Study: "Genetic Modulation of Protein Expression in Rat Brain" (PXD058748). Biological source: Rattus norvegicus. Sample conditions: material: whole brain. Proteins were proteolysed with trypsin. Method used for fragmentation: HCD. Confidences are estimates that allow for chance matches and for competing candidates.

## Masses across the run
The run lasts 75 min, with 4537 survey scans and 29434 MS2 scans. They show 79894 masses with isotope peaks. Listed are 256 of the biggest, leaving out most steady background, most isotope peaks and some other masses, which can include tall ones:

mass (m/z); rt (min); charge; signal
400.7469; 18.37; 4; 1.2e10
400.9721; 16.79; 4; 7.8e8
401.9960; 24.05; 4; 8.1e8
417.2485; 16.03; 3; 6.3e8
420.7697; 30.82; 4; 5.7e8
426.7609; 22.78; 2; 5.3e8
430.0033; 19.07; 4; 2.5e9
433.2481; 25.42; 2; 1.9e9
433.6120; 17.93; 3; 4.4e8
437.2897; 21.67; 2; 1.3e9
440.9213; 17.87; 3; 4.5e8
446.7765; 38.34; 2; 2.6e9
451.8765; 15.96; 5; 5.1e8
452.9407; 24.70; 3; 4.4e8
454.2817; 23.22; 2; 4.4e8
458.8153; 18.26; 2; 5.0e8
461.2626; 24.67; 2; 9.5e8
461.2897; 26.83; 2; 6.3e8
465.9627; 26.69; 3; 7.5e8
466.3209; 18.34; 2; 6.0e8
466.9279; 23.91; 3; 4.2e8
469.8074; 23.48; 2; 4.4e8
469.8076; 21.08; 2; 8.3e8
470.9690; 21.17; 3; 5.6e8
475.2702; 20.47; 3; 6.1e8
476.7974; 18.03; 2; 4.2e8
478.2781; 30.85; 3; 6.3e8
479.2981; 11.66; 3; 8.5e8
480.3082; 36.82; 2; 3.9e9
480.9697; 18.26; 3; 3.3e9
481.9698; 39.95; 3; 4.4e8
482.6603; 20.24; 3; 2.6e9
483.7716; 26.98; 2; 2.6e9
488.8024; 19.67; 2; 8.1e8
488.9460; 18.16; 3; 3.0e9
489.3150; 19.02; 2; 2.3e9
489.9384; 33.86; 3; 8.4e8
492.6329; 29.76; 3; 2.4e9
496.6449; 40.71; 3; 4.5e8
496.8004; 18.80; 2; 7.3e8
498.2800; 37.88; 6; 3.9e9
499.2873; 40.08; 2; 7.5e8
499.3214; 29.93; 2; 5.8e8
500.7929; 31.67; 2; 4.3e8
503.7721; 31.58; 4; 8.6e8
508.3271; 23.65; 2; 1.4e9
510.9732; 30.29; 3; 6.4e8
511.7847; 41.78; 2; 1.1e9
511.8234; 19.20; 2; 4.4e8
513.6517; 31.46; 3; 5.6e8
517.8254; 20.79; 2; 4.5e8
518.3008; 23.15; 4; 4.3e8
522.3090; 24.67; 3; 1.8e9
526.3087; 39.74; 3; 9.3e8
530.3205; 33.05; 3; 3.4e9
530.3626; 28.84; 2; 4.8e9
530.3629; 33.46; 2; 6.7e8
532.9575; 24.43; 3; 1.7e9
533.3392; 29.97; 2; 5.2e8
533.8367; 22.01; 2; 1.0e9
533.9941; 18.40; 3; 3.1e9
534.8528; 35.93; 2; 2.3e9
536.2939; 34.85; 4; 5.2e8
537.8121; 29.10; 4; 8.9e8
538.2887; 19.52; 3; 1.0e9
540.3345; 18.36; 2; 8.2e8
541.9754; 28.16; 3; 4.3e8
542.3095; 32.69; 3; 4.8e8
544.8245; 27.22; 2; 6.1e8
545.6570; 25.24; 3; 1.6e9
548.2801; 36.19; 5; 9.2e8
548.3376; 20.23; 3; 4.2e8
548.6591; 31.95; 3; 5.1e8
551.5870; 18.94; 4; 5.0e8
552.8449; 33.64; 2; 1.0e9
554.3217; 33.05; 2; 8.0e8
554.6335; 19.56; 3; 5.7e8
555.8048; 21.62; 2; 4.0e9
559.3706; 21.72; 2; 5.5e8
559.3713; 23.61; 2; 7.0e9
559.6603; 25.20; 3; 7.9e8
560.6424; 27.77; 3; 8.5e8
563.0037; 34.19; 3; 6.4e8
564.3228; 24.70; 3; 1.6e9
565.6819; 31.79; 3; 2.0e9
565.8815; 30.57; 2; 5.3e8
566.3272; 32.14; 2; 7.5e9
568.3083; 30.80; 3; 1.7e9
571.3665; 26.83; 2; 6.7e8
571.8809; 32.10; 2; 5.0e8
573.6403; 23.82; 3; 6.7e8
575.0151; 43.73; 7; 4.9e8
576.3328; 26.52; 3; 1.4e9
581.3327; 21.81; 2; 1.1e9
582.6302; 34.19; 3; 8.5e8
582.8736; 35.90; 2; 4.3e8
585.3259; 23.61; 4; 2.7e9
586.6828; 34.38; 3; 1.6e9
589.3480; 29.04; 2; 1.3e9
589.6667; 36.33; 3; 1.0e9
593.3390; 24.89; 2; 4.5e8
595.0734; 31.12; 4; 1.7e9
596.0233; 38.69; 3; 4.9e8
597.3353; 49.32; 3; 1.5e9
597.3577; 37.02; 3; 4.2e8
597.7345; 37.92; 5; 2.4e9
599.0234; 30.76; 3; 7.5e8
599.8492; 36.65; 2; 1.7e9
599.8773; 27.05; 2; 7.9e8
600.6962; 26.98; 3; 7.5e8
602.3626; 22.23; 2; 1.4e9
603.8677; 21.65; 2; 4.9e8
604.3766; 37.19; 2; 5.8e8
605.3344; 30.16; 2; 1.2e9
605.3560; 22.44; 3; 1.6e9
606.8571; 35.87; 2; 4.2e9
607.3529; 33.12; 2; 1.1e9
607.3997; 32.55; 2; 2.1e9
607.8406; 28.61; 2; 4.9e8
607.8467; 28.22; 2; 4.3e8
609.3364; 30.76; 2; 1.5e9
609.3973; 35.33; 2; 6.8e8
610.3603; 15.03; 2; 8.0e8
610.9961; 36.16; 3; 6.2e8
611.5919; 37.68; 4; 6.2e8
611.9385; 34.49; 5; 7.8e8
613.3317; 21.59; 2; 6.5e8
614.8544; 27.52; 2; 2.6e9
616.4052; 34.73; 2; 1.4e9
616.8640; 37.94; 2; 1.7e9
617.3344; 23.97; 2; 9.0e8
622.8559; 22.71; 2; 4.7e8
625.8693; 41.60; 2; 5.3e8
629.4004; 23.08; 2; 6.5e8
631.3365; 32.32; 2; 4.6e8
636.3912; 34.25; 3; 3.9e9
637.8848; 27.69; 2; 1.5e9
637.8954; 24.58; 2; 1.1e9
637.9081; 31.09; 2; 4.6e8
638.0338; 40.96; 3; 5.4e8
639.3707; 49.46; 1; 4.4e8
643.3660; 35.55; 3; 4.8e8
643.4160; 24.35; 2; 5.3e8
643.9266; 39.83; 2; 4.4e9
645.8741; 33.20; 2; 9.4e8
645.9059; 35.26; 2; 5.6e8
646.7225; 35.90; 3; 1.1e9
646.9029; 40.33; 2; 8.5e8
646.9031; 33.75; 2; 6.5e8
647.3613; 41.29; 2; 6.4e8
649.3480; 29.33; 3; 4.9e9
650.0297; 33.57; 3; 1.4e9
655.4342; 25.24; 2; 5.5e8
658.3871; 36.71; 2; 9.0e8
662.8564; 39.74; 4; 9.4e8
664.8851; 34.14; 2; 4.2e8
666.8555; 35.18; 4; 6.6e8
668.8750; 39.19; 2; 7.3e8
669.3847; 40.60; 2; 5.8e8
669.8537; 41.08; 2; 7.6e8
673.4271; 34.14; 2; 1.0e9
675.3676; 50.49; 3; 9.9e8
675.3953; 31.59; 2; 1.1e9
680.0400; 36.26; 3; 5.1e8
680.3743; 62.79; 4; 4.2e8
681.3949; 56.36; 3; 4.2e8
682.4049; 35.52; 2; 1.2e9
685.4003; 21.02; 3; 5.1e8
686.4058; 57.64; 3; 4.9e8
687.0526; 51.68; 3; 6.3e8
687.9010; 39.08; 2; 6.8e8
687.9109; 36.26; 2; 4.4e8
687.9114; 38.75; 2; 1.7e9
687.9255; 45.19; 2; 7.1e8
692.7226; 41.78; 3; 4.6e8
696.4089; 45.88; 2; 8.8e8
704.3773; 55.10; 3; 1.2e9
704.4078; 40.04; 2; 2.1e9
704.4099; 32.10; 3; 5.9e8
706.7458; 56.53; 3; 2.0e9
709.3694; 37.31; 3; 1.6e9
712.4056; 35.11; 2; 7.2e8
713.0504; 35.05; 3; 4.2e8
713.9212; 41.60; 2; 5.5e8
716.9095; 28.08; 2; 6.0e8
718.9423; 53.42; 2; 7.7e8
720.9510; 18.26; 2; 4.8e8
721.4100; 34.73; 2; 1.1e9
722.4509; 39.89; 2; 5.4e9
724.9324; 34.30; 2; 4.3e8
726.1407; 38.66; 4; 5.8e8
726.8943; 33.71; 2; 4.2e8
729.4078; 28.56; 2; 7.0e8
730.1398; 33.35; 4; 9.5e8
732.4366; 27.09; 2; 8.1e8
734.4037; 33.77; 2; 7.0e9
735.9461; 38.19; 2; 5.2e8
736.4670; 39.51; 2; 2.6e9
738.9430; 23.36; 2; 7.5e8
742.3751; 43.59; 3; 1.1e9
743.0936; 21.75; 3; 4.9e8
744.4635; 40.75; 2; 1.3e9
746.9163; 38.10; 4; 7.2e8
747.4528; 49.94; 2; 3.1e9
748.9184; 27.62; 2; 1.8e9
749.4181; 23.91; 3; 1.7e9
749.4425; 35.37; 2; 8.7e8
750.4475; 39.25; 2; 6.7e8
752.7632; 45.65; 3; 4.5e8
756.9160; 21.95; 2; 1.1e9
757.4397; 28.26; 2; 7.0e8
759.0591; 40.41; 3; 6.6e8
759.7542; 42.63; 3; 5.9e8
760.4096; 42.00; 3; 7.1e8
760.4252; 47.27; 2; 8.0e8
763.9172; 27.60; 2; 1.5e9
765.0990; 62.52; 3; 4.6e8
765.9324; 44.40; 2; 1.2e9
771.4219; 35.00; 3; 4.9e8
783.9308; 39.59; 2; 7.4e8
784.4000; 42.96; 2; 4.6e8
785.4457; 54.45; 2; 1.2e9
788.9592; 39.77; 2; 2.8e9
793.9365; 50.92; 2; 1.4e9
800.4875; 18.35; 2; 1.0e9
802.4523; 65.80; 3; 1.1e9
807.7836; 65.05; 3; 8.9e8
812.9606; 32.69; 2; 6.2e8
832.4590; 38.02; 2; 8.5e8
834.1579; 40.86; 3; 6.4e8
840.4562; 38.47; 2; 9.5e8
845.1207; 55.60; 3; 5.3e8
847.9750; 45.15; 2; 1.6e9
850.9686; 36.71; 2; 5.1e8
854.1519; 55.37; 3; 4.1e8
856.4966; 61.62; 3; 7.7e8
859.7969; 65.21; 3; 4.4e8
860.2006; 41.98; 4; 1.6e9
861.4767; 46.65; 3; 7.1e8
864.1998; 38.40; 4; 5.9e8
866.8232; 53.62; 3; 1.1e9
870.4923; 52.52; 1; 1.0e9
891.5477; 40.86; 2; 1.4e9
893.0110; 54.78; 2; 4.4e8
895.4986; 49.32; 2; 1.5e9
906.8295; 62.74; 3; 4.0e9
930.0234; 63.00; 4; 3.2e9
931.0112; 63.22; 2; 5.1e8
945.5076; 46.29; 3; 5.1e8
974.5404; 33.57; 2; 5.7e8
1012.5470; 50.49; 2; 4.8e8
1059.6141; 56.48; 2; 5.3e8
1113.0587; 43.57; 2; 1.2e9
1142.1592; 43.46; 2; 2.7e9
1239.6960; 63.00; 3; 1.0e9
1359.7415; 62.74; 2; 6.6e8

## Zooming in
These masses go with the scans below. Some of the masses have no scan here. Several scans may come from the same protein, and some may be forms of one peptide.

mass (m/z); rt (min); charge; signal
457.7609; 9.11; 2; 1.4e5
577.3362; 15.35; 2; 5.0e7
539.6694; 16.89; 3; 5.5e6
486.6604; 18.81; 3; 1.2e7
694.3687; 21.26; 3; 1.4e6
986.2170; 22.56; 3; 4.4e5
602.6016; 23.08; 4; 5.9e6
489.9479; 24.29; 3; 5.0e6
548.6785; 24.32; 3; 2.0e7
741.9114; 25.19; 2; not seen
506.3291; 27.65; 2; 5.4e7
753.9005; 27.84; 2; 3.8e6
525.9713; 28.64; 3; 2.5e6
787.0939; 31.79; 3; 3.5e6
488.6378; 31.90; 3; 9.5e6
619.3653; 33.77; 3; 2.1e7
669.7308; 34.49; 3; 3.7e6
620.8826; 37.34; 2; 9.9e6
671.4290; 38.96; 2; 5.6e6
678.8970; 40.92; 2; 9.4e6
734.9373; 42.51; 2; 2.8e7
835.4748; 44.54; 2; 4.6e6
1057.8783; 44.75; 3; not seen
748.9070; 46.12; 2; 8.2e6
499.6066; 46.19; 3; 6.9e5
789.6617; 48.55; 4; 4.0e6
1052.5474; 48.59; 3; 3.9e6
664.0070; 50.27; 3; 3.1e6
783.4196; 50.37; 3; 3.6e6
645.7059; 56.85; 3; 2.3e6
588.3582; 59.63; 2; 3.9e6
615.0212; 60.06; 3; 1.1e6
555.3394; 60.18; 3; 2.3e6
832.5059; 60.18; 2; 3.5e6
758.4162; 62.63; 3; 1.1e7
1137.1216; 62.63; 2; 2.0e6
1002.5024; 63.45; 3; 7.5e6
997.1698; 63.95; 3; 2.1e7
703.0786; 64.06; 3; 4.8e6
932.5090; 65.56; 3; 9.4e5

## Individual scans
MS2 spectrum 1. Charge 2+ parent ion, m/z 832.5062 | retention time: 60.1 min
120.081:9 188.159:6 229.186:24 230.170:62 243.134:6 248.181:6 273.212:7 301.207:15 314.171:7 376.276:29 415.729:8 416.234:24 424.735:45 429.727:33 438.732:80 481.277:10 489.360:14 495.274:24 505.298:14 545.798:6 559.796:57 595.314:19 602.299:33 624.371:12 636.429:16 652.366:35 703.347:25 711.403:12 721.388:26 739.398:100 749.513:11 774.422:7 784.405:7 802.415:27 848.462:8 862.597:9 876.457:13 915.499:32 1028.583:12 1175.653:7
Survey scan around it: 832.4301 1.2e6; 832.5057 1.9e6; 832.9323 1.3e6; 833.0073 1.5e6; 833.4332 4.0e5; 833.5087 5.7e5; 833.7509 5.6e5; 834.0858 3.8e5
Fragment assignments: [(120.08, "immonium F"), (230.17, "intact tag"), (273.21, "a1"), (301.21, "b1"), (376.28, "y1"), (416.23, "b2"), (489.36, "y2"), (602.30, "b4"), (636.43, "y3"), (703.35, "b5"), (749.51, "y4"), (774.42, "a6"), (784.41, "b6-H2O"), (802.42, "b6"), (862.60, "y5"), (915.50, "b7"), (1028.58, "b8"), (1175.65, "b9")]
Putative peptide: [TMT6plex]-ADADTVLLFLK[TMT6plex], probability 0.99

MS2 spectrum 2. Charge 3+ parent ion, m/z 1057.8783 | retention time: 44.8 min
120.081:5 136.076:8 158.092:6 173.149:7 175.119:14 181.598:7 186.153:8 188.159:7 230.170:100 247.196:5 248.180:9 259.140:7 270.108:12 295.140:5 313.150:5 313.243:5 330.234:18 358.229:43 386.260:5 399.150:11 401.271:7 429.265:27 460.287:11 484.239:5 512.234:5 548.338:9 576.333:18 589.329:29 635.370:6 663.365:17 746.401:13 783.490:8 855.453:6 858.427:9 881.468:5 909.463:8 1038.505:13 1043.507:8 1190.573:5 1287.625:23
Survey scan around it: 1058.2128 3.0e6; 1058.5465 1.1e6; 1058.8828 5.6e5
Fragment assignments: [(120.08, "immonium F"), (136.08, "immonium Y"), (158.09, "y1-NH3"), (175.12, "y1"), (230.17, "intact tag"), (259.14, "y2-NH3"), (270.11, "internal-PGD"), (313.15, "internal-PGSA"), (330.23, "a1"), (358.23, "b1"), (399.15, "internal-PGDE"), (401.27, "a2"), (429.27, "b2"), (460.29, "y4"), (512.23, "internal-PGDEL"), (548.34, "a3"), (576.33, "b3"), (589.33, "y5"), (635.37, "a4"), (663.37, "b4"), (746.40, "b5-CH4SO"), (783.49, "internal-PGSALK[TMT6plex]"), (858.43, "y8"), (909.46, "b6-CH4SO"), (1038.51, "b7-CH4SO"), (1043.51, "y11"), (1190.57, "y12"), (1287.63, "y13")]
Putative peptide: [TMT6plex]-QAFSM[Oxidation]YEPGSALK[TMT6plex]PFGGAPGDELATR, probability 0.90

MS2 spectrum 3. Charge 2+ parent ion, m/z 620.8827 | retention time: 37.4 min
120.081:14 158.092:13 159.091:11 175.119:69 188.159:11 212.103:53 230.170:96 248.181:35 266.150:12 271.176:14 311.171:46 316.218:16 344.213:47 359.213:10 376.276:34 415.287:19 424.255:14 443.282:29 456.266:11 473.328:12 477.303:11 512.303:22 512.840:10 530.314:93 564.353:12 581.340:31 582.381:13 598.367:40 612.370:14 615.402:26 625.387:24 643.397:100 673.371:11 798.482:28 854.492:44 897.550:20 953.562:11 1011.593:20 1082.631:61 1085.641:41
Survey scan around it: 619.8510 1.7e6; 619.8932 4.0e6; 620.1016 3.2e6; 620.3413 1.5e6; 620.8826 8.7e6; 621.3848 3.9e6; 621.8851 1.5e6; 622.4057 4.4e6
Fragment assignments: [(158.09, "y1-NH3"), (175.12, "y1"), (212.10, "internal-PN"), (230.17, "intact tag"), (271.18, "y2-NH3"), (311.17, "internal-PNV"), (316.22, "a1"), (344.21, "b1"), (415.29, "a2"), (424.26, "internal-IPNV"), (443.28, "b2"), (512.30, "b3-H2O"), (530.31, "b3"), (581.34, "y5-NH3"), (598.37, "y5"), (612.37, "p-NH3^2"), (615.40, "a4"), (625.39, "b4-H2O"), (643.40, "b4"), (798.48, "y7"), (854.49, "b6"), (897.55, "y8"), (953.56, "b7")]
Putative peptide: [TMT6plex]-NVSIPNVLR, probability 0.99

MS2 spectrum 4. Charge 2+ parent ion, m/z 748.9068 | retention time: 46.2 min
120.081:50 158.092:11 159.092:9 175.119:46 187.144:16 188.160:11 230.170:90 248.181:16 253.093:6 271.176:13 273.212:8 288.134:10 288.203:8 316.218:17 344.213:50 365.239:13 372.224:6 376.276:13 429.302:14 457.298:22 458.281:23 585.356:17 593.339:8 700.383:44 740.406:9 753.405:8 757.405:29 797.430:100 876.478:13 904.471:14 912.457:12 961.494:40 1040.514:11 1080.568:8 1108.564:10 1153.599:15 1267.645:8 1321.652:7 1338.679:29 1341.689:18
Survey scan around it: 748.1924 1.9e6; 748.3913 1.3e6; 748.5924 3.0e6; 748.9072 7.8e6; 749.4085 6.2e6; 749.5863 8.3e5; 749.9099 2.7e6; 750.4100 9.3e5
Fragment assignments: [(120.08, "immonium F"), (158.09, "y1-NH3"), (175.12, "y1"), (230.17, "intact tag"), (271.18, "y2-NH3"), (288.20, "y2"), (316.22, "a1"), (344.21, "b1"), (372.22, "y3-NH3"), (429.30, "a2"), (457.30, "b2"), (585.36, "b3"), (593.34, "y5"), (700.38, "b4"), (740.41, "y6"), (757.41, "b5"), (797.43, "y7"), (876.48, "a6"), (904.47, "b6"), (912.46, "y8"), (961.49, "b7"), (1040.51, "y9"), (1080.57, "a8"), (1108.56, "b8"), (1153.60, "y10")]
Putative peptide: [TMT6plex]-NLQDGFGFTLR, probability 0.99

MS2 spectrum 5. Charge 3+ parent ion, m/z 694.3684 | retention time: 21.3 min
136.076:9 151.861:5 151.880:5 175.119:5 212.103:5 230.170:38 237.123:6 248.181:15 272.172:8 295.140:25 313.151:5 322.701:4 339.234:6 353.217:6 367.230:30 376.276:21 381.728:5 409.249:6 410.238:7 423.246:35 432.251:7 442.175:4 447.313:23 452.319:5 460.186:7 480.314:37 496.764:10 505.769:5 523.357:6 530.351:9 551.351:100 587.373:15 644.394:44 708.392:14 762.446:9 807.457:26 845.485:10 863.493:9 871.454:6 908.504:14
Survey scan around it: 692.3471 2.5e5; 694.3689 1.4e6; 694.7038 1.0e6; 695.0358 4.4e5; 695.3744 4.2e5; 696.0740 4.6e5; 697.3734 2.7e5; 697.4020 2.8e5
Fragment assignments: [(136.08, "immonium Y"), (212.10, "internal-PGG"), (230.17, "intact tag"), (313.15, "internal-PGGT"), (339.23, "a1"), (353.22, "b5^2"), (367.23, "b1"), (376.28, "y1"), (381.73, "b6^2"), (423.25, "b7-H2O^2"), (432.25, "b7^2"), (447.31, "y2"), (452.32, "a2"), (460.19, "internal-PGGTM[Oxidation]"), (480.31, "b2"), (496.76, "b8-H2O^2"), (505.77, "b8^2"), (523.36, "a3"), (530.35, "y3-CH4SO"), (551.35, "b3"), (587.37, "y4-CH4SO"), (644.39, "y5-CH4SO"), (708.39, "y5"), (762.45, "b6"), (807.46, "y6-CH4SO"), (845.49, "b7-H2O"), (863.49, "b7"), (871.45, "y6"), (908.50, "y7-CH4SO")]
Putative peptide: [TMT6plex]-HLAPGGTM[Oxidation]VTYGGM[Oxidation]AK[TMT6plex], probability 0.99

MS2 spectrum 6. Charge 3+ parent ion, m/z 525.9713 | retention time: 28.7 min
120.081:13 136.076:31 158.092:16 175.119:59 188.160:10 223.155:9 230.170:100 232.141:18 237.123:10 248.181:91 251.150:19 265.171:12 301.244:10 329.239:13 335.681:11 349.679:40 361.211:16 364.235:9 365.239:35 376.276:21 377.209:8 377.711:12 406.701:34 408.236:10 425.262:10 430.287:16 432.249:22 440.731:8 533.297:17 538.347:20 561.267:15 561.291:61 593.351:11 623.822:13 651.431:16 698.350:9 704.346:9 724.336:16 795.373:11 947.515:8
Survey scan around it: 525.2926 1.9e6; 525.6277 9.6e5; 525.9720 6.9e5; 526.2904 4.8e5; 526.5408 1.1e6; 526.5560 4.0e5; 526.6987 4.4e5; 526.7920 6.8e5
Fragment assignments: [(158.09, "y1-NH3"), (175.12, "y1"), (230.17, "intact tag"), (349.68, "b4^2"), (361.21, "b1"), (364.24, "internal-LLH"), (406.70, "b5^2"), (408.24, "y3-NH3"), (425.26, "y3"), (432.25, "b2"), (533.30, "a3"), (538.35, "y4"), (561.29, "b3"), (651.43, "y5"), (698.35, "b4"), (795.37, "b5-NH3")]
Putative peptide: [TMT6plex]-MAEHNLLLHLR, probability 0.99

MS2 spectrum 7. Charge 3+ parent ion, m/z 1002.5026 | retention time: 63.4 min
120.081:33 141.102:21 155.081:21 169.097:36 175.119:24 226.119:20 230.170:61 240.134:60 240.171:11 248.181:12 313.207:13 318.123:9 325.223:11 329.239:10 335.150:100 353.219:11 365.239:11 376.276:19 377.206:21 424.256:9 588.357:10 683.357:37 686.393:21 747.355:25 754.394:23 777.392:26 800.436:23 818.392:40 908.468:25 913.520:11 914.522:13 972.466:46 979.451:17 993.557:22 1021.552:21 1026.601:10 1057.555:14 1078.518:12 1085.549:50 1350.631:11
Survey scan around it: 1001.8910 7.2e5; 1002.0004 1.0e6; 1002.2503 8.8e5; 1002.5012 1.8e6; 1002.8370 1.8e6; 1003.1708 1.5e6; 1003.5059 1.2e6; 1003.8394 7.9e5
Fragment assignments: [(120.08, "immonium F"), (141.10, "internal-AP-CO"), (155.08, "internal-PG"), (169.10, "internal-AP"), (175.12, "y1"), (226.12, "internal-APG"), (230.17, "intact tag"), (240.13, "internal-PAA"), (318.12, "y2-NH3"), (335.15, "y2"), (353.22, "internal-IPAA"), (377.21, "b1"), (424.26, "internal-PAALA"), (683.36, "b5-CH4SO"), (747.36, "b5"), (754.39, "b6-CH4SO"), (777.39, "y6"), (818.39, "b6"), (908.47, "b8-CH4SO"), (972.47, "b8"), (979.45, "y8"), (1021.55, "b9-CH4SO"), (1057.56, "a9"), (1078.52, "y9"), (1085.55, "b9"), (1350.63, "y12")]
Putative peptide: [TMT6plex]-M[Oxidation]PGTDAPGIPAALAFGSQVSDTLLDC[Carbamidomethyl]R, probability 0.90

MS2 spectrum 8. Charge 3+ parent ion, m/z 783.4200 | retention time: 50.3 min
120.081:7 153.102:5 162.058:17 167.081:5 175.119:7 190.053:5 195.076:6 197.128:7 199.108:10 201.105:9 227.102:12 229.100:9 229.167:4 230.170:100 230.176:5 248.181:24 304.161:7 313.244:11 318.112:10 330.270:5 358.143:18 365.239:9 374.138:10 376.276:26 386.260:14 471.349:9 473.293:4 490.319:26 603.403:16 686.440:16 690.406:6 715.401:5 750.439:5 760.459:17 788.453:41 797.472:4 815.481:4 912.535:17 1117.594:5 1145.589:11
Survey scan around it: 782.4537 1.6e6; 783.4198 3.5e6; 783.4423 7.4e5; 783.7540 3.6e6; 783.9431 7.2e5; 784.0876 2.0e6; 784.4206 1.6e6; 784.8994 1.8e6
Fragment assignments: [(162.06, "a1"), (190.05, "b1"), (230.17, "intact tag"), (318.11, "b2"), (358.14, "internal-PME"), (374.14, "internal-PEM[Oxidation]"), (376.28, "y1"), (473.29, "y2-NH3"), (490.32, "y2"), (603.40, "y3"), (686.44, "y4-CH4SO"), (715.40, "internal-K[TMT6plex]PME"), (750.44, "y4"), (760.46, "a4"), (788.45, "b4"), (815.48, "y5-CH4SO"), (912.54, "y6-CH4SO"), (1117.59, "a7"), (1145.59, "b7")]
Putative peptide: [Acetyl]-M[Oxidation]QLK[TMT6plex]PMEINPEM[Oxidation]LNK[TMT6plex], probability 0.99

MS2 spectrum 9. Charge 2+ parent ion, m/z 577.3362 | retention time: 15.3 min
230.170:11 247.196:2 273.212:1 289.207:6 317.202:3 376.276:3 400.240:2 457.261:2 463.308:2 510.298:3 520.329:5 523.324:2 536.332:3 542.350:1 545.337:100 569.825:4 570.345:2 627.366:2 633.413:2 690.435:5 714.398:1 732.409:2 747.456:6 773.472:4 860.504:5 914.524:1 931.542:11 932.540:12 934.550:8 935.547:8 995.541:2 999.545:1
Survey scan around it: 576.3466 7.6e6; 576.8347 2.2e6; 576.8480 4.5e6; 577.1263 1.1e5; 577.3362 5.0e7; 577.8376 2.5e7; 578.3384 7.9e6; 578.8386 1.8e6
Fragment assignments: [(230.17, "intact tag"), (289.21, "a1"), (317.20, "b1"), (376.28, "y1"), (463.31, "y2"), (520.33, "y3")]
Putative peptide: [TMT6plex]-SPGYGSK[TMT6plex], probability 0.65

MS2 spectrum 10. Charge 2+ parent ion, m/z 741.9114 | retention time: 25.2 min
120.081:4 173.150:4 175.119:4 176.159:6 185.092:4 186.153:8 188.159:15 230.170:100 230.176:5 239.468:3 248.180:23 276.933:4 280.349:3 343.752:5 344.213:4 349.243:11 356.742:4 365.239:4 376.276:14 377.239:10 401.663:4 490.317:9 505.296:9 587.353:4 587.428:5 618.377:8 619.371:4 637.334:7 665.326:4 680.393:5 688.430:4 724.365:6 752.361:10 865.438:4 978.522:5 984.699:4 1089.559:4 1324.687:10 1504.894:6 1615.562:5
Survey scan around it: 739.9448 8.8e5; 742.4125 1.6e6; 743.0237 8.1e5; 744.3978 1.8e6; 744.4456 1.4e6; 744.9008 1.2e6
Fragment assignments: [(120.08, "immonium F"), (230.17, "intact tag"), (349.24, "a1"), (376.28, "y1"), (377.24, "b1"), (490.32, "y2"), (505.30, "b2"), (618.38, "y3"), (637.33, "a3"), (665.33, "b3"), (724.37, "a4"), (752.36, "b4"), (865.44, "b5"), (978.52, "y6"), (1089.56, "y7-NH3")]
Putative peptide: [TMT6plex]-FQC[Carbamidomethyl]SLQNK[TMT6plex], probability 0.99

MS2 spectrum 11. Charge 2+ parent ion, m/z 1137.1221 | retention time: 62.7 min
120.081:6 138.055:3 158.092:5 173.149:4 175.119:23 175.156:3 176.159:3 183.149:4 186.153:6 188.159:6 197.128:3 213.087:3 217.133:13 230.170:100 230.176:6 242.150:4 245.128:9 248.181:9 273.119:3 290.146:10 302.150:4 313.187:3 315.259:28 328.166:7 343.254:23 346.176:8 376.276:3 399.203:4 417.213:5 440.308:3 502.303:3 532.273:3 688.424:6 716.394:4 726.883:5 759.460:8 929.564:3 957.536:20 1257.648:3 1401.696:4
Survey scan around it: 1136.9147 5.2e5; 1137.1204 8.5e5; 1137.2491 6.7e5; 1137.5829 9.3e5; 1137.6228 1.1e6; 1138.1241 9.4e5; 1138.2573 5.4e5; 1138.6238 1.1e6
Fragment assignments: [(120.08, "immonium F"), (158.09, "y1-NH3"), (175.12, "y1"), (217.13, "internal-PF-CO"), (230.17, "intact tag"), (242.15, "internal-ALG"), (245.13, "internal-PF"), (273.12, "y2-NH3"), (290.15, "y2"), (313.19, "internal-AAVA"), (315.26, "a1"), (328.17, "internal-PFT-H2O"), (343.25, "b1"), (346.18, "internal-PFT"), (417.21, "internal-PFTA"), (440.31, "b2"), (532.27, "y4"), (688.42, "b4"), (716.39, "y6"), (759.46, "b5"), (929.56, "b7"), (957.54, "y9"), (1257.65, "y12"), (1401.70, "y14")]
Putative peptide: [TMT6plex]-LPFTALGSGQDAAVALLEDR, probability 0.99

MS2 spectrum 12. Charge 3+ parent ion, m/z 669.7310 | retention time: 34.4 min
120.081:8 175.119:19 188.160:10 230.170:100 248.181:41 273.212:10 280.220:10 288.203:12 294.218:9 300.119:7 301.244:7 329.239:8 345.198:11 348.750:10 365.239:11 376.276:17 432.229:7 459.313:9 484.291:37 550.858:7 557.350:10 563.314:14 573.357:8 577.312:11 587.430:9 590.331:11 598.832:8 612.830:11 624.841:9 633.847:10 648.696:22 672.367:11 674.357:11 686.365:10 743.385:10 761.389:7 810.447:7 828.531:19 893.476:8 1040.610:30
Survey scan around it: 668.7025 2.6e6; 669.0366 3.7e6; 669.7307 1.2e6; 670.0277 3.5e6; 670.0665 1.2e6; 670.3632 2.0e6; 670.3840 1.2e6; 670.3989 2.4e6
Fragment assignments: [(175.12, "y1"), (230.17, "intact tag"), (288.20, "y2"), (294.22, "b1^2"), (300.12, "internal-PDS"), (484.29, "b4^2"), (587.43, "b1"), (590.33, "b6^2"), (624.84, "b7-H2O^2"), (633.85, "b7^2"), (828.53, "y8"), (1040.61, "y10")]
Putative peptide: [TMT6plex]-K[TMT6plex]HQDPDSLIAGVLR, probability 0.90

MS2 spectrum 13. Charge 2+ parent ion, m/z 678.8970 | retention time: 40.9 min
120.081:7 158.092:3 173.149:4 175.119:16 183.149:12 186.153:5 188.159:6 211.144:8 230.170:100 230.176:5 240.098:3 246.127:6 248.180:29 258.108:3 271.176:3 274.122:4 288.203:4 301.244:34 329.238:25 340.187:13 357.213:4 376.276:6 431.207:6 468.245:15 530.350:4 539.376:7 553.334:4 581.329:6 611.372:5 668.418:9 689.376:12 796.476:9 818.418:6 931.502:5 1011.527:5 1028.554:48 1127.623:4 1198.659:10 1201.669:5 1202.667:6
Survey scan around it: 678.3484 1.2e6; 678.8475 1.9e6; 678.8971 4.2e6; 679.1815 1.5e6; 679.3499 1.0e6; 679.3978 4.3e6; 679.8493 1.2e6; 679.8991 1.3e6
Fragment assignments: [(158.09, "y1-NH3"), (175.12, "y1"), (183.15, "internal-PL-CO"), (211.14, "internal-PL"), (230.17, "intact tag"), (240.10, "internal-EQ-H2O"), (246.13, "internal-LC[Carbamidomethyl]-CO"), (258.11, "internal-EQ"), (271.18, "y2-NH3"), (274.12, "internal-LC[Carbamidomethyl]"), (288.20, "y2"), (301.24, "a1"), (329.24, "b1"), (340.19, "internal-PLE"), (431.21, "y3-NH3"), (468.25, "internal-PLEQ"), (539.38, "b3"), (581.33, "internal-PLEQL"), (668.42, "b4"), (689.38, "y5"), (796.48, "b5"), (818.42, "y6"), (931.50, "y7"), (1011.53, "y8-NH3"), (1028.55, "y8")]
Putative peptide: [TMT6plex]-VPLEQLC[Carbamidomethyl]LR, probability 0.99

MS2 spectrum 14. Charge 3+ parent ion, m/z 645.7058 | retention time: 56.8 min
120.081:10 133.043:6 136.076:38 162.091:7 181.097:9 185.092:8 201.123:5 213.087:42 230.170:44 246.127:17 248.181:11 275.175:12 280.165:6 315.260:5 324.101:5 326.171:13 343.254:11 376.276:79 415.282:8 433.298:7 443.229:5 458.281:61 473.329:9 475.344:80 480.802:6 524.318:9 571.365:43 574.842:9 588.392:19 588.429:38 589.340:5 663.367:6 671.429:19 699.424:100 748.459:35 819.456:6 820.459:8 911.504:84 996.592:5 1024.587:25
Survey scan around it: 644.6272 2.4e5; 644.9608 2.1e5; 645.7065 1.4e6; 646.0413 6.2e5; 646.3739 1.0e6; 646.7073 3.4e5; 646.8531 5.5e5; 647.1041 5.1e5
Fragment assignments: [(133.04, "immonium C(cam)"), (136.08, "immonium Y"), (185.09, "internal-PD-CO"), (213.09, "internal-PD"), (230.17, "intact tag"), (315.26, "a1"), (324.10, "internal-YC[Carbamidomethyl]"), (326.17, "internal-PDL"), (343.25, "b1"), (376.28, "y1"), (458.28, "b2"), (475.34, "y2"), (571.37, "b3"), (588.43, "y3"), (671.43, "a4"), (699.42, "b4"), (748.46, "y4"), (911.50, "b6"), (996.59, "a7"), (1024.59, "b7")]
Putative peptide: [TMT6plex]-LDLQPDLYC[Carbamidomethyl]LVK[TMT6plex], probability 0.99

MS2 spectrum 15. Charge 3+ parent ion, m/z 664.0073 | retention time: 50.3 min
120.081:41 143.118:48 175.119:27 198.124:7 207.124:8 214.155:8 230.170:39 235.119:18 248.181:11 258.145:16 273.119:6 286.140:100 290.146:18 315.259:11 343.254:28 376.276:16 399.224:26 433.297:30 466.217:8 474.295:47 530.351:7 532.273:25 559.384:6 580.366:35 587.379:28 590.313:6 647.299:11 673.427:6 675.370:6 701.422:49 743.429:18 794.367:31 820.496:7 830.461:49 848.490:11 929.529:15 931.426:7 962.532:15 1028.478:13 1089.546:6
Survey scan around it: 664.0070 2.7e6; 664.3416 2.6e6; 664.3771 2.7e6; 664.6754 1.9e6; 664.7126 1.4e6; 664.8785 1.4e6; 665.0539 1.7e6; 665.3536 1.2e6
Fragment assignments: [(120.08, "immonium F"), (175.12, "y1"), (207.12, "internal-PH-CO"), (230.17, "intact tag"), (235.12, "internal-PH"), (273.12, "y2-NH3"), (290.15, "y2"), (315.26, "a1"), (343.25, "b1"), (466.22, "y7^2"), (474.30, "b2"), (532.27, "y4"), (559.38, "a3"), (587.38, "b3"), (590.31, "b8-NH3^2"), (647.30, "y5"), (673.43, "a4"), (701.42, "b4"), (794.37, "y6"), (820.50, "a5"), (848.49, "b5"), (931.43, "y7"), (962.53, "b6"), (1028.48, "y8")]
Putative peptide: [TMT6plex]-IMINFNPHFDLEDR, probability 0.99

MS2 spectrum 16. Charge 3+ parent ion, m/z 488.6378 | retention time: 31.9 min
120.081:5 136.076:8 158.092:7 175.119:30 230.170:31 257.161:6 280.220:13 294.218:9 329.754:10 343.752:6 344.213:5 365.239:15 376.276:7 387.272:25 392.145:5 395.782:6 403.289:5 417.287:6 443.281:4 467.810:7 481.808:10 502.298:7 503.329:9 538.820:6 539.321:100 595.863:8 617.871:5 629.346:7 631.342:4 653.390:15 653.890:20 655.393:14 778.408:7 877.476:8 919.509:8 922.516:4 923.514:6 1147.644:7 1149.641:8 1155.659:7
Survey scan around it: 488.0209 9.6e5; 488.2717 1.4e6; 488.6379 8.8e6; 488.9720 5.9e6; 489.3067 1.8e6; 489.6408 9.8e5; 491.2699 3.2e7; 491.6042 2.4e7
Fragment assignments: [(120.08, "immonium F"), (158.09, "y1-NH3"), (175.12, "y1"), (230.17, "intact tag"), (257.16, "y2-NH3"), (294.22, "b1^2"), (343.75, "b2^2"), (387.27, "y3"), (392.15, "internal-FED"), (417.29, "b3^2"), (481.81, "b4^2"), (502.30, "y4"), (539.32, "b5^2"), (595.86, "b6^2"), (631.34, "y5"), (778.41, "y6"), (877.48, "y7")]
Putative peptide: [TMT6plex]-K[TMT6plex]VFEDIVR, probability 0.99

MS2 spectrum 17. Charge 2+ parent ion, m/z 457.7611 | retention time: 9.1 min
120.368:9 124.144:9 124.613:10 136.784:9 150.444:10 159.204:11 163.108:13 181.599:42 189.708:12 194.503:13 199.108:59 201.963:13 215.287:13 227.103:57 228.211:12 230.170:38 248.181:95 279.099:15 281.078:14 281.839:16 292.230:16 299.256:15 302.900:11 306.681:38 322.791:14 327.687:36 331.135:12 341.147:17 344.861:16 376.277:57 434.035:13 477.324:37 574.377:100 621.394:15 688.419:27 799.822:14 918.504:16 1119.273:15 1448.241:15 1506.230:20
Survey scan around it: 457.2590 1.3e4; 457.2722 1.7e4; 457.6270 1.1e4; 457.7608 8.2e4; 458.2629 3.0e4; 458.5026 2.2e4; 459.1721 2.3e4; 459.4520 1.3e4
Fragment assignments: -
Putative peptide: not identified

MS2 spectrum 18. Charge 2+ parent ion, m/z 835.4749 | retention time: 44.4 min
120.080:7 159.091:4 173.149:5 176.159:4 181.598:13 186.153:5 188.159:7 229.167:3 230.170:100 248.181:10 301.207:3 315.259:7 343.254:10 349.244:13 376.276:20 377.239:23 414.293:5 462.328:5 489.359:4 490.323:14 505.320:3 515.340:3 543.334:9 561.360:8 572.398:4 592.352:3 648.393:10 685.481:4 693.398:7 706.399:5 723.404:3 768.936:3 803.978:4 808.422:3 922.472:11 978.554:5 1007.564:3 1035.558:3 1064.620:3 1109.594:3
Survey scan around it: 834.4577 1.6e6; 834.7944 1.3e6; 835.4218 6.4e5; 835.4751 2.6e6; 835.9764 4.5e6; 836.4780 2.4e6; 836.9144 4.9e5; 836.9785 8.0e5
Fragment assignments: [(120.08, "immonium F"), (230.17, "intact tag"), (349.24, "a1"), (376.28, "y1"), (377.24, "b1"), (462.33, "a2"), (490.32, "b2"), (505.32, "y2"), (561.36, "b3"), (592.35, "y3"), (648.39, "b4"), (693.40, "y4"), (808.42, "y5"), (1109.59, "y8")]
Putative peptide: [TMT6plex]-FLASLTDTSEK[TMT6plex], probability 0.99

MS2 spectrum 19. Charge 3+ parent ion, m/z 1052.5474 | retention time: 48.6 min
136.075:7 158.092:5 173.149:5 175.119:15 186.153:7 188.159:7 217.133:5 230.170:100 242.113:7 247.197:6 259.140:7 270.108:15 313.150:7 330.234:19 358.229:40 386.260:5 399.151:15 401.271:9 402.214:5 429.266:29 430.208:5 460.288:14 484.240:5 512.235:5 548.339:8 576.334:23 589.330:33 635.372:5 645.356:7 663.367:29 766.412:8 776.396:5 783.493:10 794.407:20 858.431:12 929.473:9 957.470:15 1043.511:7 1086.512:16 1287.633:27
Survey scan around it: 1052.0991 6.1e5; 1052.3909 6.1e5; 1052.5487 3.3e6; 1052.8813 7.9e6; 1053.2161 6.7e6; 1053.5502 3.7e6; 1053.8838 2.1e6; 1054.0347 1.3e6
Compared with scan 2, this peptide measures about 15.99 Da lighter. The peaks in common include that scan's b3, b4, y1, y4, y5, y8, y11 and y13.
Fragment assignments: [(136.08, "immonium Y"), (158.09, "y1-NH3"), (175.12, "y1"), (230.17, "intact tag"), (242.11, "internal-PGS"), (259.14, "y2-NH3"), (270.11, "internal-PGD"), (313.15, "internal-PGSA"), (330.23, "a1"), (358.23, "b1"), (399.15, "internal-PGDE"), (401.27, "a2"), (429.27, "b2"), (430.21, "internal-PFGGA"), (460.29, "y4"), (512.24, "internal-PGDEL"), (548.34, "a3"), (576.33, "b3"), (589.33, "y5"), (635.37, "a4"), (645.36, "b4-H2O"), (663.37, "b4"), (766.41, "a5"), (776.40, "b5-H2O"), (783.49, "internal-PGSALK[TMT6plex]"), (794.41, "b5"), (858.43, "y8"), (929.47, "y9"), (957.47, "b6"), (1043.51, "y11"), (1086.51, "b7"), (1287.63, "y13")]
Putative peptide: [TMT6plex]-QAFSMYEPGSALK[TMT6plex]PFGGAPGDELATR, probability 0.99

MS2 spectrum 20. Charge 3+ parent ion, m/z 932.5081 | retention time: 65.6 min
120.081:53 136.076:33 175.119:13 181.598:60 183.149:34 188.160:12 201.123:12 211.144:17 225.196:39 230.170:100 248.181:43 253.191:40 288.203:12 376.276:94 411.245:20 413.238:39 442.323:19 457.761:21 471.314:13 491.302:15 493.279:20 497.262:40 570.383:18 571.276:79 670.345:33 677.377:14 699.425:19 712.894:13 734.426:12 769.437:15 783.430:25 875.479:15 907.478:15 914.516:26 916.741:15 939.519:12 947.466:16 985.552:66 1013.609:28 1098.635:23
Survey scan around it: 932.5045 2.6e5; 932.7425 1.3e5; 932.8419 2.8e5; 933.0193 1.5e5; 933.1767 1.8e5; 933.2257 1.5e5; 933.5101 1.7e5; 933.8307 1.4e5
Fragment assignments: [(120.08, "immonium F"), (230.17, "intact tag"), (376.28, "y1"), (471.31, "b2"), (491.30, "y2"), (570.38, "b3"), (699.43, "b4"), (734.43, "y5"), (769.44, "b5-NH3"), (914.52, "b7"), (985.55, "b8"), (1098.64, "b9")]
Putative peptide: [TMT6plex]-QLVESGAAIFASTISDIETAADK[TMT6plex], probability 0.90

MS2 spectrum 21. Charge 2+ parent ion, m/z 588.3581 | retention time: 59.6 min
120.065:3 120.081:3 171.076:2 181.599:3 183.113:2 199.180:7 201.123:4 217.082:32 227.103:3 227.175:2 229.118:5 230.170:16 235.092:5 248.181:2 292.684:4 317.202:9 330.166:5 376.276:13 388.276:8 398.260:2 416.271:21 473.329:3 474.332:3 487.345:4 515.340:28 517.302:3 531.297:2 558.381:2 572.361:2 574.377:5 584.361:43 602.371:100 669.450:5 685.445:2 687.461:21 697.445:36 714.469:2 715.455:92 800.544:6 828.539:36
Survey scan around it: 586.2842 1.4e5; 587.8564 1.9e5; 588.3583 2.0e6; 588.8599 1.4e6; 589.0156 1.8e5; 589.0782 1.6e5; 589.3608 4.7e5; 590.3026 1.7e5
Fragment assignments: [(120.07, "y1"), (183.11, "internal-SL-H2O"), (199.18, "internal-LL-CO"), (201.12, "internal-SL"), (217.08, "y2-H2O"), (227.18, "internal-LL"), (229.12, "internal-ID"), (230.17, "intact tag"), (235.09, "y2"), (317.20, "b1"), (330.17, "y3-H2O"), (388.28, "a2"), (398.26, "b2-H2O"), (416.27, "b2"), (487.35, "a3"), (515.34, "b3"), (574.38, "a4"), (584.36, "b4-H2O"), (602.37, "b4"), (687.46, "a5"), (697.45, "b5-H2O"), (715.46, "b5"), (800.54, "a6"), (828.54, "b6")]
Putative peptide: [TMT6plex]-SVVSLLIDT, probability 0.99

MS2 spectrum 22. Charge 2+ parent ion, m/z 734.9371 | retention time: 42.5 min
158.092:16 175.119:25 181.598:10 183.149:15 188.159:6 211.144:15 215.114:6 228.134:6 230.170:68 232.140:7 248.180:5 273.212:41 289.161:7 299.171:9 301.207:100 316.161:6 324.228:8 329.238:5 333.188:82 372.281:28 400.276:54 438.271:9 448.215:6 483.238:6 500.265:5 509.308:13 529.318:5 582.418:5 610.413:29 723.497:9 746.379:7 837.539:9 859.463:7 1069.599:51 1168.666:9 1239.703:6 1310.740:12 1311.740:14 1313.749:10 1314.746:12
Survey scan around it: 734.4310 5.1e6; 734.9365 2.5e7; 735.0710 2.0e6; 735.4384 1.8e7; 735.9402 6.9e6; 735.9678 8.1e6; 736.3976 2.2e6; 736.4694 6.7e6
Fragment assignments: [(158.09, "y1-NH3"), (175.12, "y1"), (183.15, "internal-PL-CO"), (211.14, "internal-PL"), (215.11, "y2-NH3"), (228.13, "internal-IN"), (230.17, "intact tag"), (232.14, "y2"), (273.21, "a1"), (299.17, "internal-INA"), (301.21, "b1"), (316.16, "y3-NH3"), (324.23, "internal-PLI"), (333.19, "y3"), (372.28, "a2"), (400.28, "b2"), (438.27, "internal-PLIN"), (448.22, "y4"), (509.31, "internal-PLINA"), (582.42, "a4"), (610.41, "b4"), (723.50, "b5"), (746.38, "y7"), (837.54, "b6"), (859.46, "y8"), (1069.60, "y10"), (1168.67, "y11")]
Putative peptide: [TMT6plex]-AVPLINAIDTGR, probability 0.99

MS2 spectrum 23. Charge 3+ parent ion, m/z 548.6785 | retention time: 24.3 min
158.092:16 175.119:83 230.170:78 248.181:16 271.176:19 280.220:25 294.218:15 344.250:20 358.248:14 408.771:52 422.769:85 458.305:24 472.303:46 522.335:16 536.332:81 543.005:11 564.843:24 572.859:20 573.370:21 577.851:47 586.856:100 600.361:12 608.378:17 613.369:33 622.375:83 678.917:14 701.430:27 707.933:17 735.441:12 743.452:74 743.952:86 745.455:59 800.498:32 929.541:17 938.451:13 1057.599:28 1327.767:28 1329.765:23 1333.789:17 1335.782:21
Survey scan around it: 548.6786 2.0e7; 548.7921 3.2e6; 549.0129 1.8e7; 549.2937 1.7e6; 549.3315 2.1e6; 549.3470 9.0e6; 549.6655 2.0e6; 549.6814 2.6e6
Fragment assignments: [(158.09, "y1-NH3"), (175.12, "y1"), (230.17, "intact tag"), (271.18, "y2-NH3"), (294.22, "b1^2"), (358.25, "b2^2"), (422.77, "b3^2"), (472.30, "b4^2"), (536.33, "b5^2"), (543.01, "p-NH3^3"), (573.37, "y5"), (577.85, "b6-H2O^2"), (586.86, "b6^2"), (613.37, "b7-H2O^2"), (622.38, "b7^2"), (678.92, "b8^2"), (701.43, "y6"), (800.50, "y7"), (929.54, "y8"), (1057.60, "y9")]
Putative peptide: [TMT6plex]-K[TMT6plex]QEVQTAILR, probability 0.99

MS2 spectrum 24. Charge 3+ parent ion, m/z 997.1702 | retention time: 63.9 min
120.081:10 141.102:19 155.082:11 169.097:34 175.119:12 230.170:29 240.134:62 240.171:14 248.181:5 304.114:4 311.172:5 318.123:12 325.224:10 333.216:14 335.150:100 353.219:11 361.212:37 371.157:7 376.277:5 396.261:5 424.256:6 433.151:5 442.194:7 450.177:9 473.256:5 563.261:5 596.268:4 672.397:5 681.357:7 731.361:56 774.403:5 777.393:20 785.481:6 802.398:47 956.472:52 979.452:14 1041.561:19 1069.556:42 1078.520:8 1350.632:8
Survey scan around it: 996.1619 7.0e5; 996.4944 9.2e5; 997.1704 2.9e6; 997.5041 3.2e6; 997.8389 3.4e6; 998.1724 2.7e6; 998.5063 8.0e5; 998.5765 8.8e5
Against scan 7, this peptide measures about 16.00 Da lighter. The peaks in common include that scan's y1, y2, y6, y8, y9 and y12. Shifted by that mass: scan 7's b1 to 361.21, b5 to 731.36, b6 to 802.40, b8 to 956.47, b9 to 1069.56.
Fragment assignments: [(120.08, "immonium F"), (141.10, "internal-AP-CO"), (155.08, "internal-PG"), (169.10, "internal-AP"), (175.12, "y1"), (230.17, "intact tag"), (240.13, "internal-PAA"), (304.11, "internal-SDT"), (318.12, "y2-NH3"), (333.22, "a1"), (335.15, "y2"), (353.22, "internal-IPAA"), (361.21, "b1"), (371.16, "internal-PGTD"), (424.26, "internal-PAALA"), (433.15, "y3-NH3"), (442.19, "internal-PGTDA"), (450.18, "y3"), (563.26, "y4"), (731.36, "b5"), (774.40, "a6"), (777.39, "y6"), (802.40, "b6"), (956.47, "b8"), (979.45, "y8"), (1041.56, "a9"), (1069.56, "b9"), (1078.52, "y9"), (1350.63, "y12")]
Putative peptide: [TMT6plex]-MPGTDAPGIPAALAFGSQVSDTLLDC[Carbamidomethyl]R, probability 0.99

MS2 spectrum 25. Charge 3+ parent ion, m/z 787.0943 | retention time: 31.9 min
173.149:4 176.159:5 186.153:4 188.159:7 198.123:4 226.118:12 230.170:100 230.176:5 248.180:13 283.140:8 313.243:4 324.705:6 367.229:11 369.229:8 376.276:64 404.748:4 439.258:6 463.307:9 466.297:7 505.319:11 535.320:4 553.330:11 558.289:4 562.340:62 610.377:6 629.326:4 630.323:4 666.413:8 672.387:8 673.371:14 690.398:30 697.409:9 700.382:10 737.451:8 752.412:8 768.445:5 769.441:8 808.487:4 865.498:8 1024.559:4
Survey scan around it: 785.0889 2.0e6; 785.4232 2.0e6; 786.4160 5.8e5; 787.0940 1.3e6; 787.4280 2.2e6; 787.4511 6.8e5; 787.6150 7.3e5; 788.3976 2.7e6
Fragment assignments: [(230.17, "intact tag"), (283.14, "internal-NPA"), (324.71, "b4-H2O^2"), (367.23, "b1"), (369.23, "b5^2"), (376.28, "y1"), (404.75, "b6^2"), (439.26, "b7-H2O^2"), (463.31, "y2"), (466.30, "b2"), (535.32, "b3-H2O"), (553.33, "b3"), (610.38, "y3"), (666.41, "b4"), (697.41, "y4"), (737.45, "b5"), (768.45, "y5"), (808.49, "b6"), (865.50, "y6"), (1024.56, "b8")]
Putative peptide: [TMT6plex]-HVSIAASEVEQNPASFSK[TMT6plex], probability 0.99

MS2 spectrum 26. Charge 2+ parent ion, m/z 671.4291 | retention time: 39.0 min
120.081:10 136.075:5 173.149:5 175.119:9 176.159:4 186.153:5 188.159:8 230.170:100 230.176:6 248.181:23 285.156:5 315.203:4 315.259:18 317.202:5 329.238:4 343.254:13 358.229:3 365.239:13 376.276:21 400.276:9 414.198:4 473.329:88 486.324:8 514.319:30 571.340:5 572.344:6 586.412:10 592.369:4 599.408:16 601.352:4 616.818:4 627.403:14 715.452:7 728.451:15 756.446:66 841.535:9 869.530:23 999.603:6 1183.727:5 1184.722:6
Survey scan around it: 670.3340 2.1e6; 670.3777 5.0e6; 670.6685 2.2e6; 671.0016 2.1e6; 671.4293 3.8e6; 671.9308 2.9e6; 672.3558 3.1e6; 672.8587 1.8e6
Fragment assignments: [(230.17, "intact tag"), (285.16, "internal-GNI"), (315.26, "a1"), (343.25, "b1"), (358.23, "y4^2"), (376.28, "y1"), (400.28, "b2"), (414.20, "internal-GNIE"), (473.33, "y2"), (486.32, "a3"), (514.32, "b3"), (586.41, "y3"), (599.41, "a4"), (627.40, "b4"), (715.45, "y4"), (728.45, "a5"), (756.45, "b5"), (841.54, "a6"), (869.53, "b6"), (999.60, "y7")]
Putative peptide: [TMT6plex]-IGNIEIPK[TMT6plex], probability 0.99

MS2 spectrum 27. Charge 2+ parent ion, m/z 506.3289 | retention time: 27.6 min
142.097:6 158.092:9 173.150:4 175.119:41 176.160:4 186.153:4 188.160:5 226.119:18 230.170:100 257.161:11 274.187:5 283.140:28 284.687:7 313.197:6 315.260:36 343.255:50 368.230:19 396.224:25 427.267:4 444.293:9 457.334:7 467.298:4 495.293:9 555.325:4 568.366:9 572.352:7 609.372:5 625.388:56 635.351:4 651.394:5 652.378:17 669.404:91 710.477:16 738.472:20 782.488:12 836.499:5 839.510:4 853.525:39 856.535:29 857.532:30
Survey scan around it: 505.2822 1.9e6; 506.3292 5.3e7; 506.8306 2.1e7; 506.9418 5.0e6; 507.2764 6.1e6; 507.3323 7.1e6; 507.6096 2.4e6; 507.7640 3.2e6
Fragment assignments: [(158.09, "y1-NH3"), (175.12, "y1"), (226.12, "internal-PQ"), (230.17, "intact tag"), (257.16, "y2-NH3"), (274.19, "y2"), (283.14, "internal-PQG"), (315.26, "a1"), (343.26, "b1"), (396.22, "internal-PQGI"), (427.27, "y4-NH3"), (444.29, "y4"), (495.29, "internal-PQGIV"), (555.33, "y5-NH3"), (568.37, "b3"), (572.35, "y5"), (625.39, "b4"), (652.38, "y6-NH3"), (669.40, "y6"), (710.48, "a5"), (738.47, "b5")]
Putative peptide: [TMT6plex]-LPQGIVR, probability 0.99

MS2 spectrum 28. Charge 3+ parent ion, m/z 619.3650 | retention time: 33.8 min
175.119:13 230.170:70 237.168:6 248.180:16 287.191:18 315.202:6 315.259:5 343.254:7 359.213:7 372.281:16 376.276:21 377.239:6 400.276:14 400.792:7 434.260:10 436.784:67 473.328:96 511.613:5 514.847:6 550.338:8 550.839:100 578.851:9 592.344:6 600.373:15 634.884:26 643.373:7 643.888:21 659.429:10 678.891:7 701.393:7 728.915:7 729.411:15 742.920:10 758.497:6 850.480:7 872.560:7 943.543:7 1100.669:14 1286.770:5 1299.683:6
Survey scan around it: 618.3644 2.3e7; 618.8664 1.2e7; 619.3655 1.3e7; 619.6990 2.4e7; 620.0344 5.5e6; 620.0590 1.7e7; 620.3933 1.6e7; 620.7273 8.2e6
Fragment assignments: [(175.12, "y1"), (230.17, "intact tag"), (287.19, "b1"), (372.28, "a2"), (400.28, "b2"), (701.39, "y6"), (728.92, "y10^2")]
Putative peptide: [TMT6plex]-GIPWK[TMT6plex]DEAQVVR, probability 0.90
Looks chimeric with: [TMT6plex]-IK[TMT6plex]GDIDVSVPK[TMT6plex] (3+, m/z 620.06): y1 376.28, y2 473.33, y4 659.43, y5 758.50, b4 872.56, b6 1100.67, b8 1286.77

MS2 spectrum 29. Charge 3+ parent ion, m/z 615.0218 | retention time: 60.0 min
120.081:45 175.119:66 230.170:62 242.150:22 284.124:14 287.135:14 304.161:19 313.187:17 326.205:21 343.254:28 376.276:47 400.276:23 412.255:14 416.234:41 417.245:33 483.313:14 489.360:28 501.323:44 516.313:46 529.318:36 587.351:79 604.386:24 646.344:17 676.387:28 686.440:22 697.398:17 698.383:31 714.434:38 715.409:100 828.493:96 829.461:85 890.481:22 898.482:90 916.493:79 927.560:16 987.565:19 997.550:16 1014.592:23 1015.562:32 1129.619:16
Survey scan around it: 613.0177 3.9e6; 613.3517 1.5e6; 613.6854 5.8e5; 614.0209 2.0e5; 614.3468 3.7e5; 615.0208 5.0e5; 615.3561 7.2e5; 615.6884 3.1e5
Fragment assignments: [(175.12, "y1"), (230.17, "intact tag"), (242.15, "internal-LQ"), (287.14, "y2-NH3"), (304.16, "y2"), (313.19, "internal-LQA"), (343.25, "b1"), (400.28, "b2"), (412.26, "internal-VLQA"), (417.25, "y3"), (483.31, "b3-H2O"), (501.32, "b3"), (516.31, "y4"), (587.35, "y5"), (686.44, "a5"), (698.38, "y6-NH3"), (714.43, "b5"), (715.41, "y6"), (828.49, "y7"), (829.46, "b6"), (898.48, "b7-H2O"), (916.49, "b7"), (927.56, "y8"), (987.57, "a8"), (997.55, "b8-H2O"), (1014.59, "y9"), (1015.56, "b8"), (1129.62, "y10")]
Putative peptide: [TMT6plex]-LGTNVDSVLQAVIER, probability 0.99

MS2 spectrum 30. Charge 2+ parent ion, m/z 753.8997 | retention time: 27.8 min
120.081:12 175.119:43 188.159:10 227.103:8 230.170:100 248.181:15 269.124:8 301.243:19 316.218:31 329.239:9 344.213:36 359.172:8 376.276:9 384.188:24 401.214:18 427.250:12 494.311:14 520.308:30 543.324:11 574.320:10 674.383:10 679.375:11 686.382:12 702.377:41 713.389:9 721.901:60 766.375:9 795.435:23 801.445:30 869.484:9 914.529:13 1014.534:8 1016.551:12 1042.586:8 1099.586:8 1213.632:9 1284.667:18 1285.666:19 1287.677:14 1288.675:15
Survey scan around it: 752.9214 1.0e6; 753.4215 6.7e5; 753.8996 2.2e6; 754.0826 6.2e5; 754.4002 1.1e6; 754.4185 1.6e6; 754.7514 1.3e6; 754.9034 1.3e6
Fragment assignments: [(120.08, "immonium F"), (175.12, "y1"), (230.17, "intact tag"), (316.22, "a1"), (344.21, "b1"), (384.19, "y3-NH3"), (401.21, "y3"), (427.25, "b2-CH4SO"), (574.32, "b3-CH4SO"), (702.38, "b4-CH4SO"), (721.90, "p-CH4SO^2"), (766.38, "b4"), (801.45, "b5-CH4SO"), (869.48, "y7"), (914.53, "b6-CH4SO"), (1016.55, "y8"), (1042.59, "b7-CH4SO"), (1099.59, "y9-CH4SO")]
Putative peptide: [TMT6plex]-NM[Oxidation]FQVIQPER, probability 0.99

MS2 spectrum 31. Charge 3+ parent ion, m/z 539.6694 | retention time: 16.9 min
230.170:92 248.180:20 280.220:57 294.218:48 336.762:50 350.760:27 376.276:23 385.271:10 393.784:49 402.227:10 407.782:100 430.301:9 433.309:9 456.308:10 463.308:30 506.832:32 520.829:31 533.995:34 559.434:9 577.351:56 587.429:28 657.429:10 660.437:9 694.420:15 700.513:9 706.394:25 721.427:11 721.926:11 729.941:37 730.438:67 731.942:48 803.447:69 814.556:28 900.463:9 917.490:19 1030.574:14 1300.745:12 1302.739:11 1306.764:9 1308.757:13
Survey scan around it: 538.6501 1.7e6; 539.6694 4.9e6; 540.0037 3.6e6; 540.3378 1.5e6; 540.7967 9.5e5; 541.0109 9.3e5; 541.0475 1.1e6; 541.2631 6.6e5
Fragment assignments: [(230.17, "intact tag"), (294.22, "b1^2"), (350.76, "b2^2"), (376.28, "y1"), (402.23, "y5^2"), (407.78, "b3^2"), (456.31, "b4^2"), (463.31, "y2"), (520.83, "b5^2"), (534.00, "p-NH3^3"), (559.43, "a1"), (577.35, "y3"), (587.43, "b1"), (700.51, "b2"), (706.39, "y4"), (803.45, "y5"), (814.56, "b3"), (900.46, "y6-NH3"), (917.49, "y6"), (1030.57, "y7")]
Putative peptide: [TMT6plex]-K[TMT6plex]INPENSK[TMT6plex], probability 0.99

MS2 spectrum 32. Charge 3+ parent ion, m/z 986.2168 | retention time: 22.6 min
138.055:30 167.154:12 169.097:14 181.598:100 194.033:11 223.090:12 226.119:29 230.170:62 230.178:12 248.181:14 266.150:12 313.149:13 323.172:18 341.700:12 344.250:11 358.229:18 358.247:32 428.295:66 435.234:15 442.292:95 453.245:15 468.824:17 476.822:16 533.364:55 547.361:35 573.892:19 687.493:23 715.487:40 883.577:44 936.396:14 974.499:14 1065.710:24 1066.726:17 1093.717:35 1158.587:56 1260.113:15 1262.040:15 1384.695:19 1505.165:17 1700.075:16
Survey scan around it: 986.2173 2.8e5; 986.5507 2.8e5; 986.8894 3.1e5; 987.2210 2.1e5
Fragment assignments: [(226.12, "internal-PAG"), (230.17, "intact tag"), (266.15, "internal-PAP"), (313.15, "internal-QPS"), (323.17, "internal-PQP"), (358.23, "b1"), (358.25, "b2^2"), (435.23, "y7-H2O^2"), (442.29, "b4^2"), (547.36, "b6^2"), (687.49, "a2"), (715.49, "b2"), (883.58, "b4"), (974.50, "y8"), (1093.72, "b6"), (1158.59, "y10")]
Putative peptide: [TMT6plex]-QK[TMT6plex]PAPLPPAGSAPQPSSSQQIQQR, probability 0.90

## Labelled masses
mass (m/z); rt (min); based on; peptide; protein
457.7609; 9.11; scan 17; unassigned; -
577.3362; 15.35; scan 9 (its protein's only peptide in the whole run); [TMT6plex]-SPGYGSK[TMT6plex] (uncertain); Zfp768, if the peptide is right (rests on one peptide)
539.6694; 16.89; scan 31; [TMT6plex]-K[TMT6plex]INPENSK[TMT6plex]; Nudc
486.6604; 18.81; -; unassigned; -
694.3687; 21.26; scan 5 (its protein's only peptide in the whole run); [TMT6plex]-HLAPGGTM[Oxidation]VTYGGM[Oxidation]AK[TMT6plex]; Mecr (rests on one peptide)
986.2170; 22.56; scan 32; [TMT6plex]-QK[TMT6plex]PAPLPPAGSAPQPSSSQQIQQR; Ppp1r13b
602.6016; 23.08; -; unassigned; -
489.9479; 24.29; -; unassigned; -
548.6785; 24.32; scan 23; [TMT6plex]-K[TMT6plex]QEVQTAILR; Ppp1r13b
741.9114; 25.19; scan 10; [TMT6plex]-FQC[Carbamidomethyl]SLQNK[TMT6plex]; Grm3
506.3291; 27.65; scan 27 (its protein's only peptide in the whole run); [TMT6plex]-LPQGIVR; Supt4h1 (rests on one peptide)
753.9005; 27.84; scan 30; [TMT6plex]-NM[Oxidation]FQVIQPER; Rasa3
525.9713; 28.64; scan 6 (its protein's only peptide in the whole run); [TMT6plex]-MAEHNLLLHLR; Lactb2 (rests on one peptide)
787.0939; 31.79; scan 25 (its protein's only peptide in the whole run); [TMT6plex]-HVSIAASEVEQNPASFSK[TMT6plex]; Gpr158 (rests on one peptide)
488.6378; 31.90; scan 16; [TMT6plex]-K[TMT6plex]VFEDIVR; Ocrl
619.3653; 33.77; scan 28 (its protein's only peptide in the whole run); [TMT6plex]-GIPWK[TMT6plex]DEAQVVR; Abca2 (rests on one peptide)
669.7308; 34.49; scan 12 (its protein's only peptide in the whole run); [TMT6plex]-K[TMT6plex]HQDPDSLIAGVLR; Tbc1d17 (rests on one peptide)
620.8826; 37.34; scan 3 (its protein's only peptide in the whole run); [TMT6plex]-NVSIPNVLR; Napepld (rests on one peptide)
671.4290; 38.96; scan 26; [TMT6plex]-IGNIEIPK[TMT6plex]; Guf1
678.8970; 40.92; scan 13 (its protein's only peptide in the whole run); [TMT6plex]-VPLEQLC[Carbamidomethyl]LR; Dhx57 (rests on one peptide)
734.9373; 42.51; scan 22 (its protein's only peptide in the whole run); [TMT6plex]-AVPLINAIDTGR; Commd10 (rests on one peptide)
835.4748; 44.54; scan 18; [TMT6plex]-FLASLTDTSEK[TMT6plex]; Sacs
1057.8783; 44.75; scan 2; [TMT6plex]-QAFSM[Oxidation]YEPGSALK[TMT6plex]PFGGAPGDELATR; Git1
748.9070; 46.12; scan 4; [TMT6plex]-NLQDGFGFTLR; Arhgap23
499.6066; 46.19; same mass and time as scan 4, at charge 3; [TMT6plex]-NLQDGFGFTLR; Arhgap23
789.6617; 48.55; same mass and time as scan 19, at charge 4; [TMT6plex]-QAFSMYEPGSALK[TMT6plex]PFGGAPGDELATR; Git1
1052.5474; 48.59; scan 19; [TMT6plex]-QAFSMYEPGSALK[TMT6plex]PFGGAPGDELATR; Git1
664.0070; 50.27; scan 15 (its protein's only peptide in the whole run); [TMT6plex]-IMINFNPHFDLEDR; Nrp1 (rests on one peptide)
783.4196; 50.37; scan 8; [Acetyl]-M[Oxidation]QLK[TMT6plex]PMEINPEM[Oxidation]LNK[TMT6plex]; Uchl1
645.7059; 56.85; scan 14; [TMT6plex]-LDLQPDLYC[Carbamidomethyl]LVK[TMT6plex]; Sacs
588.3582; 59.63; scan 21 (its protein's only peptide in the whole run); [TMT6plex]-SVVSLLIDT; Frmd5 (rests on one peptide)
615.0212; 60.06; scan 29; [TMT6plex]-LGTNVDSVLQAVIER; Guf1
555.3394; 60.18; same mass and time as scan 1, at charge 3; [TMT6plex]-ADADTVLLFLK[TMT6plex]; Sacs
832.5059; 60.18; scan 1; [TMT6plex]-ADADTVLLFLK[TMT6plex]; Sacs
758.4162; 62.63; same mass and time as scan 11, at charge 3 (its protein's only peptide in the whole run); [TMT6plex]-LPFTALGSGQDAAVALLEDR; Psmb10 (rests on one peptide)
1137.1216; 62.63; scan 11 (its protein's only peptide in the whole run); [TMT6plex]-LPFTALGSGQDAAVALLEDR; Psmb10 (rests on one peptide)
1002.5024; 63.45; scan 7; [TMT6plex]-M[Oxidation]PGTDAPGIPAALAFGSQVSDTLLDC[Carbamidomethyl]R; Dctn1
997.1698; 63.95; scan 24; [TMT6plex]-MPGTDAPGIPAALAFGSQVSDTLLDC[Carbamidomethyl]R; Dctn1
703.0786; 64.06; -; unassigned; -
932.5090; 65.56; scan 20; [TMT6plex]-QLVESGAAIFASTISDIETAADK[TMT6plex]; Ppp1r13b

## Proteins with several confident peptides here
- Scans 1, 14 and 18: 3 peptides of Sacsin (Sacs, D4A1D3). These scans cover residues 300-310, 916-926 and 2978-2989 of its 4590 residues.
- Scans 20, 23 and 32: 3 peptides of Protein phosphatase 1, regulatory subunit 13B (Ppp1r13b, A0ABK0LM46). These scans cover residues 322-331, 594-617 and 1067-1089 of its 1185 residues.
- Scans 26 and 29: 2 peptides of Similar to expressed sequence AA407526 isoform a (Predicted) (Guf1, A6JD91). These scans cover residues 218-232 and 639-646 of its 659 residues.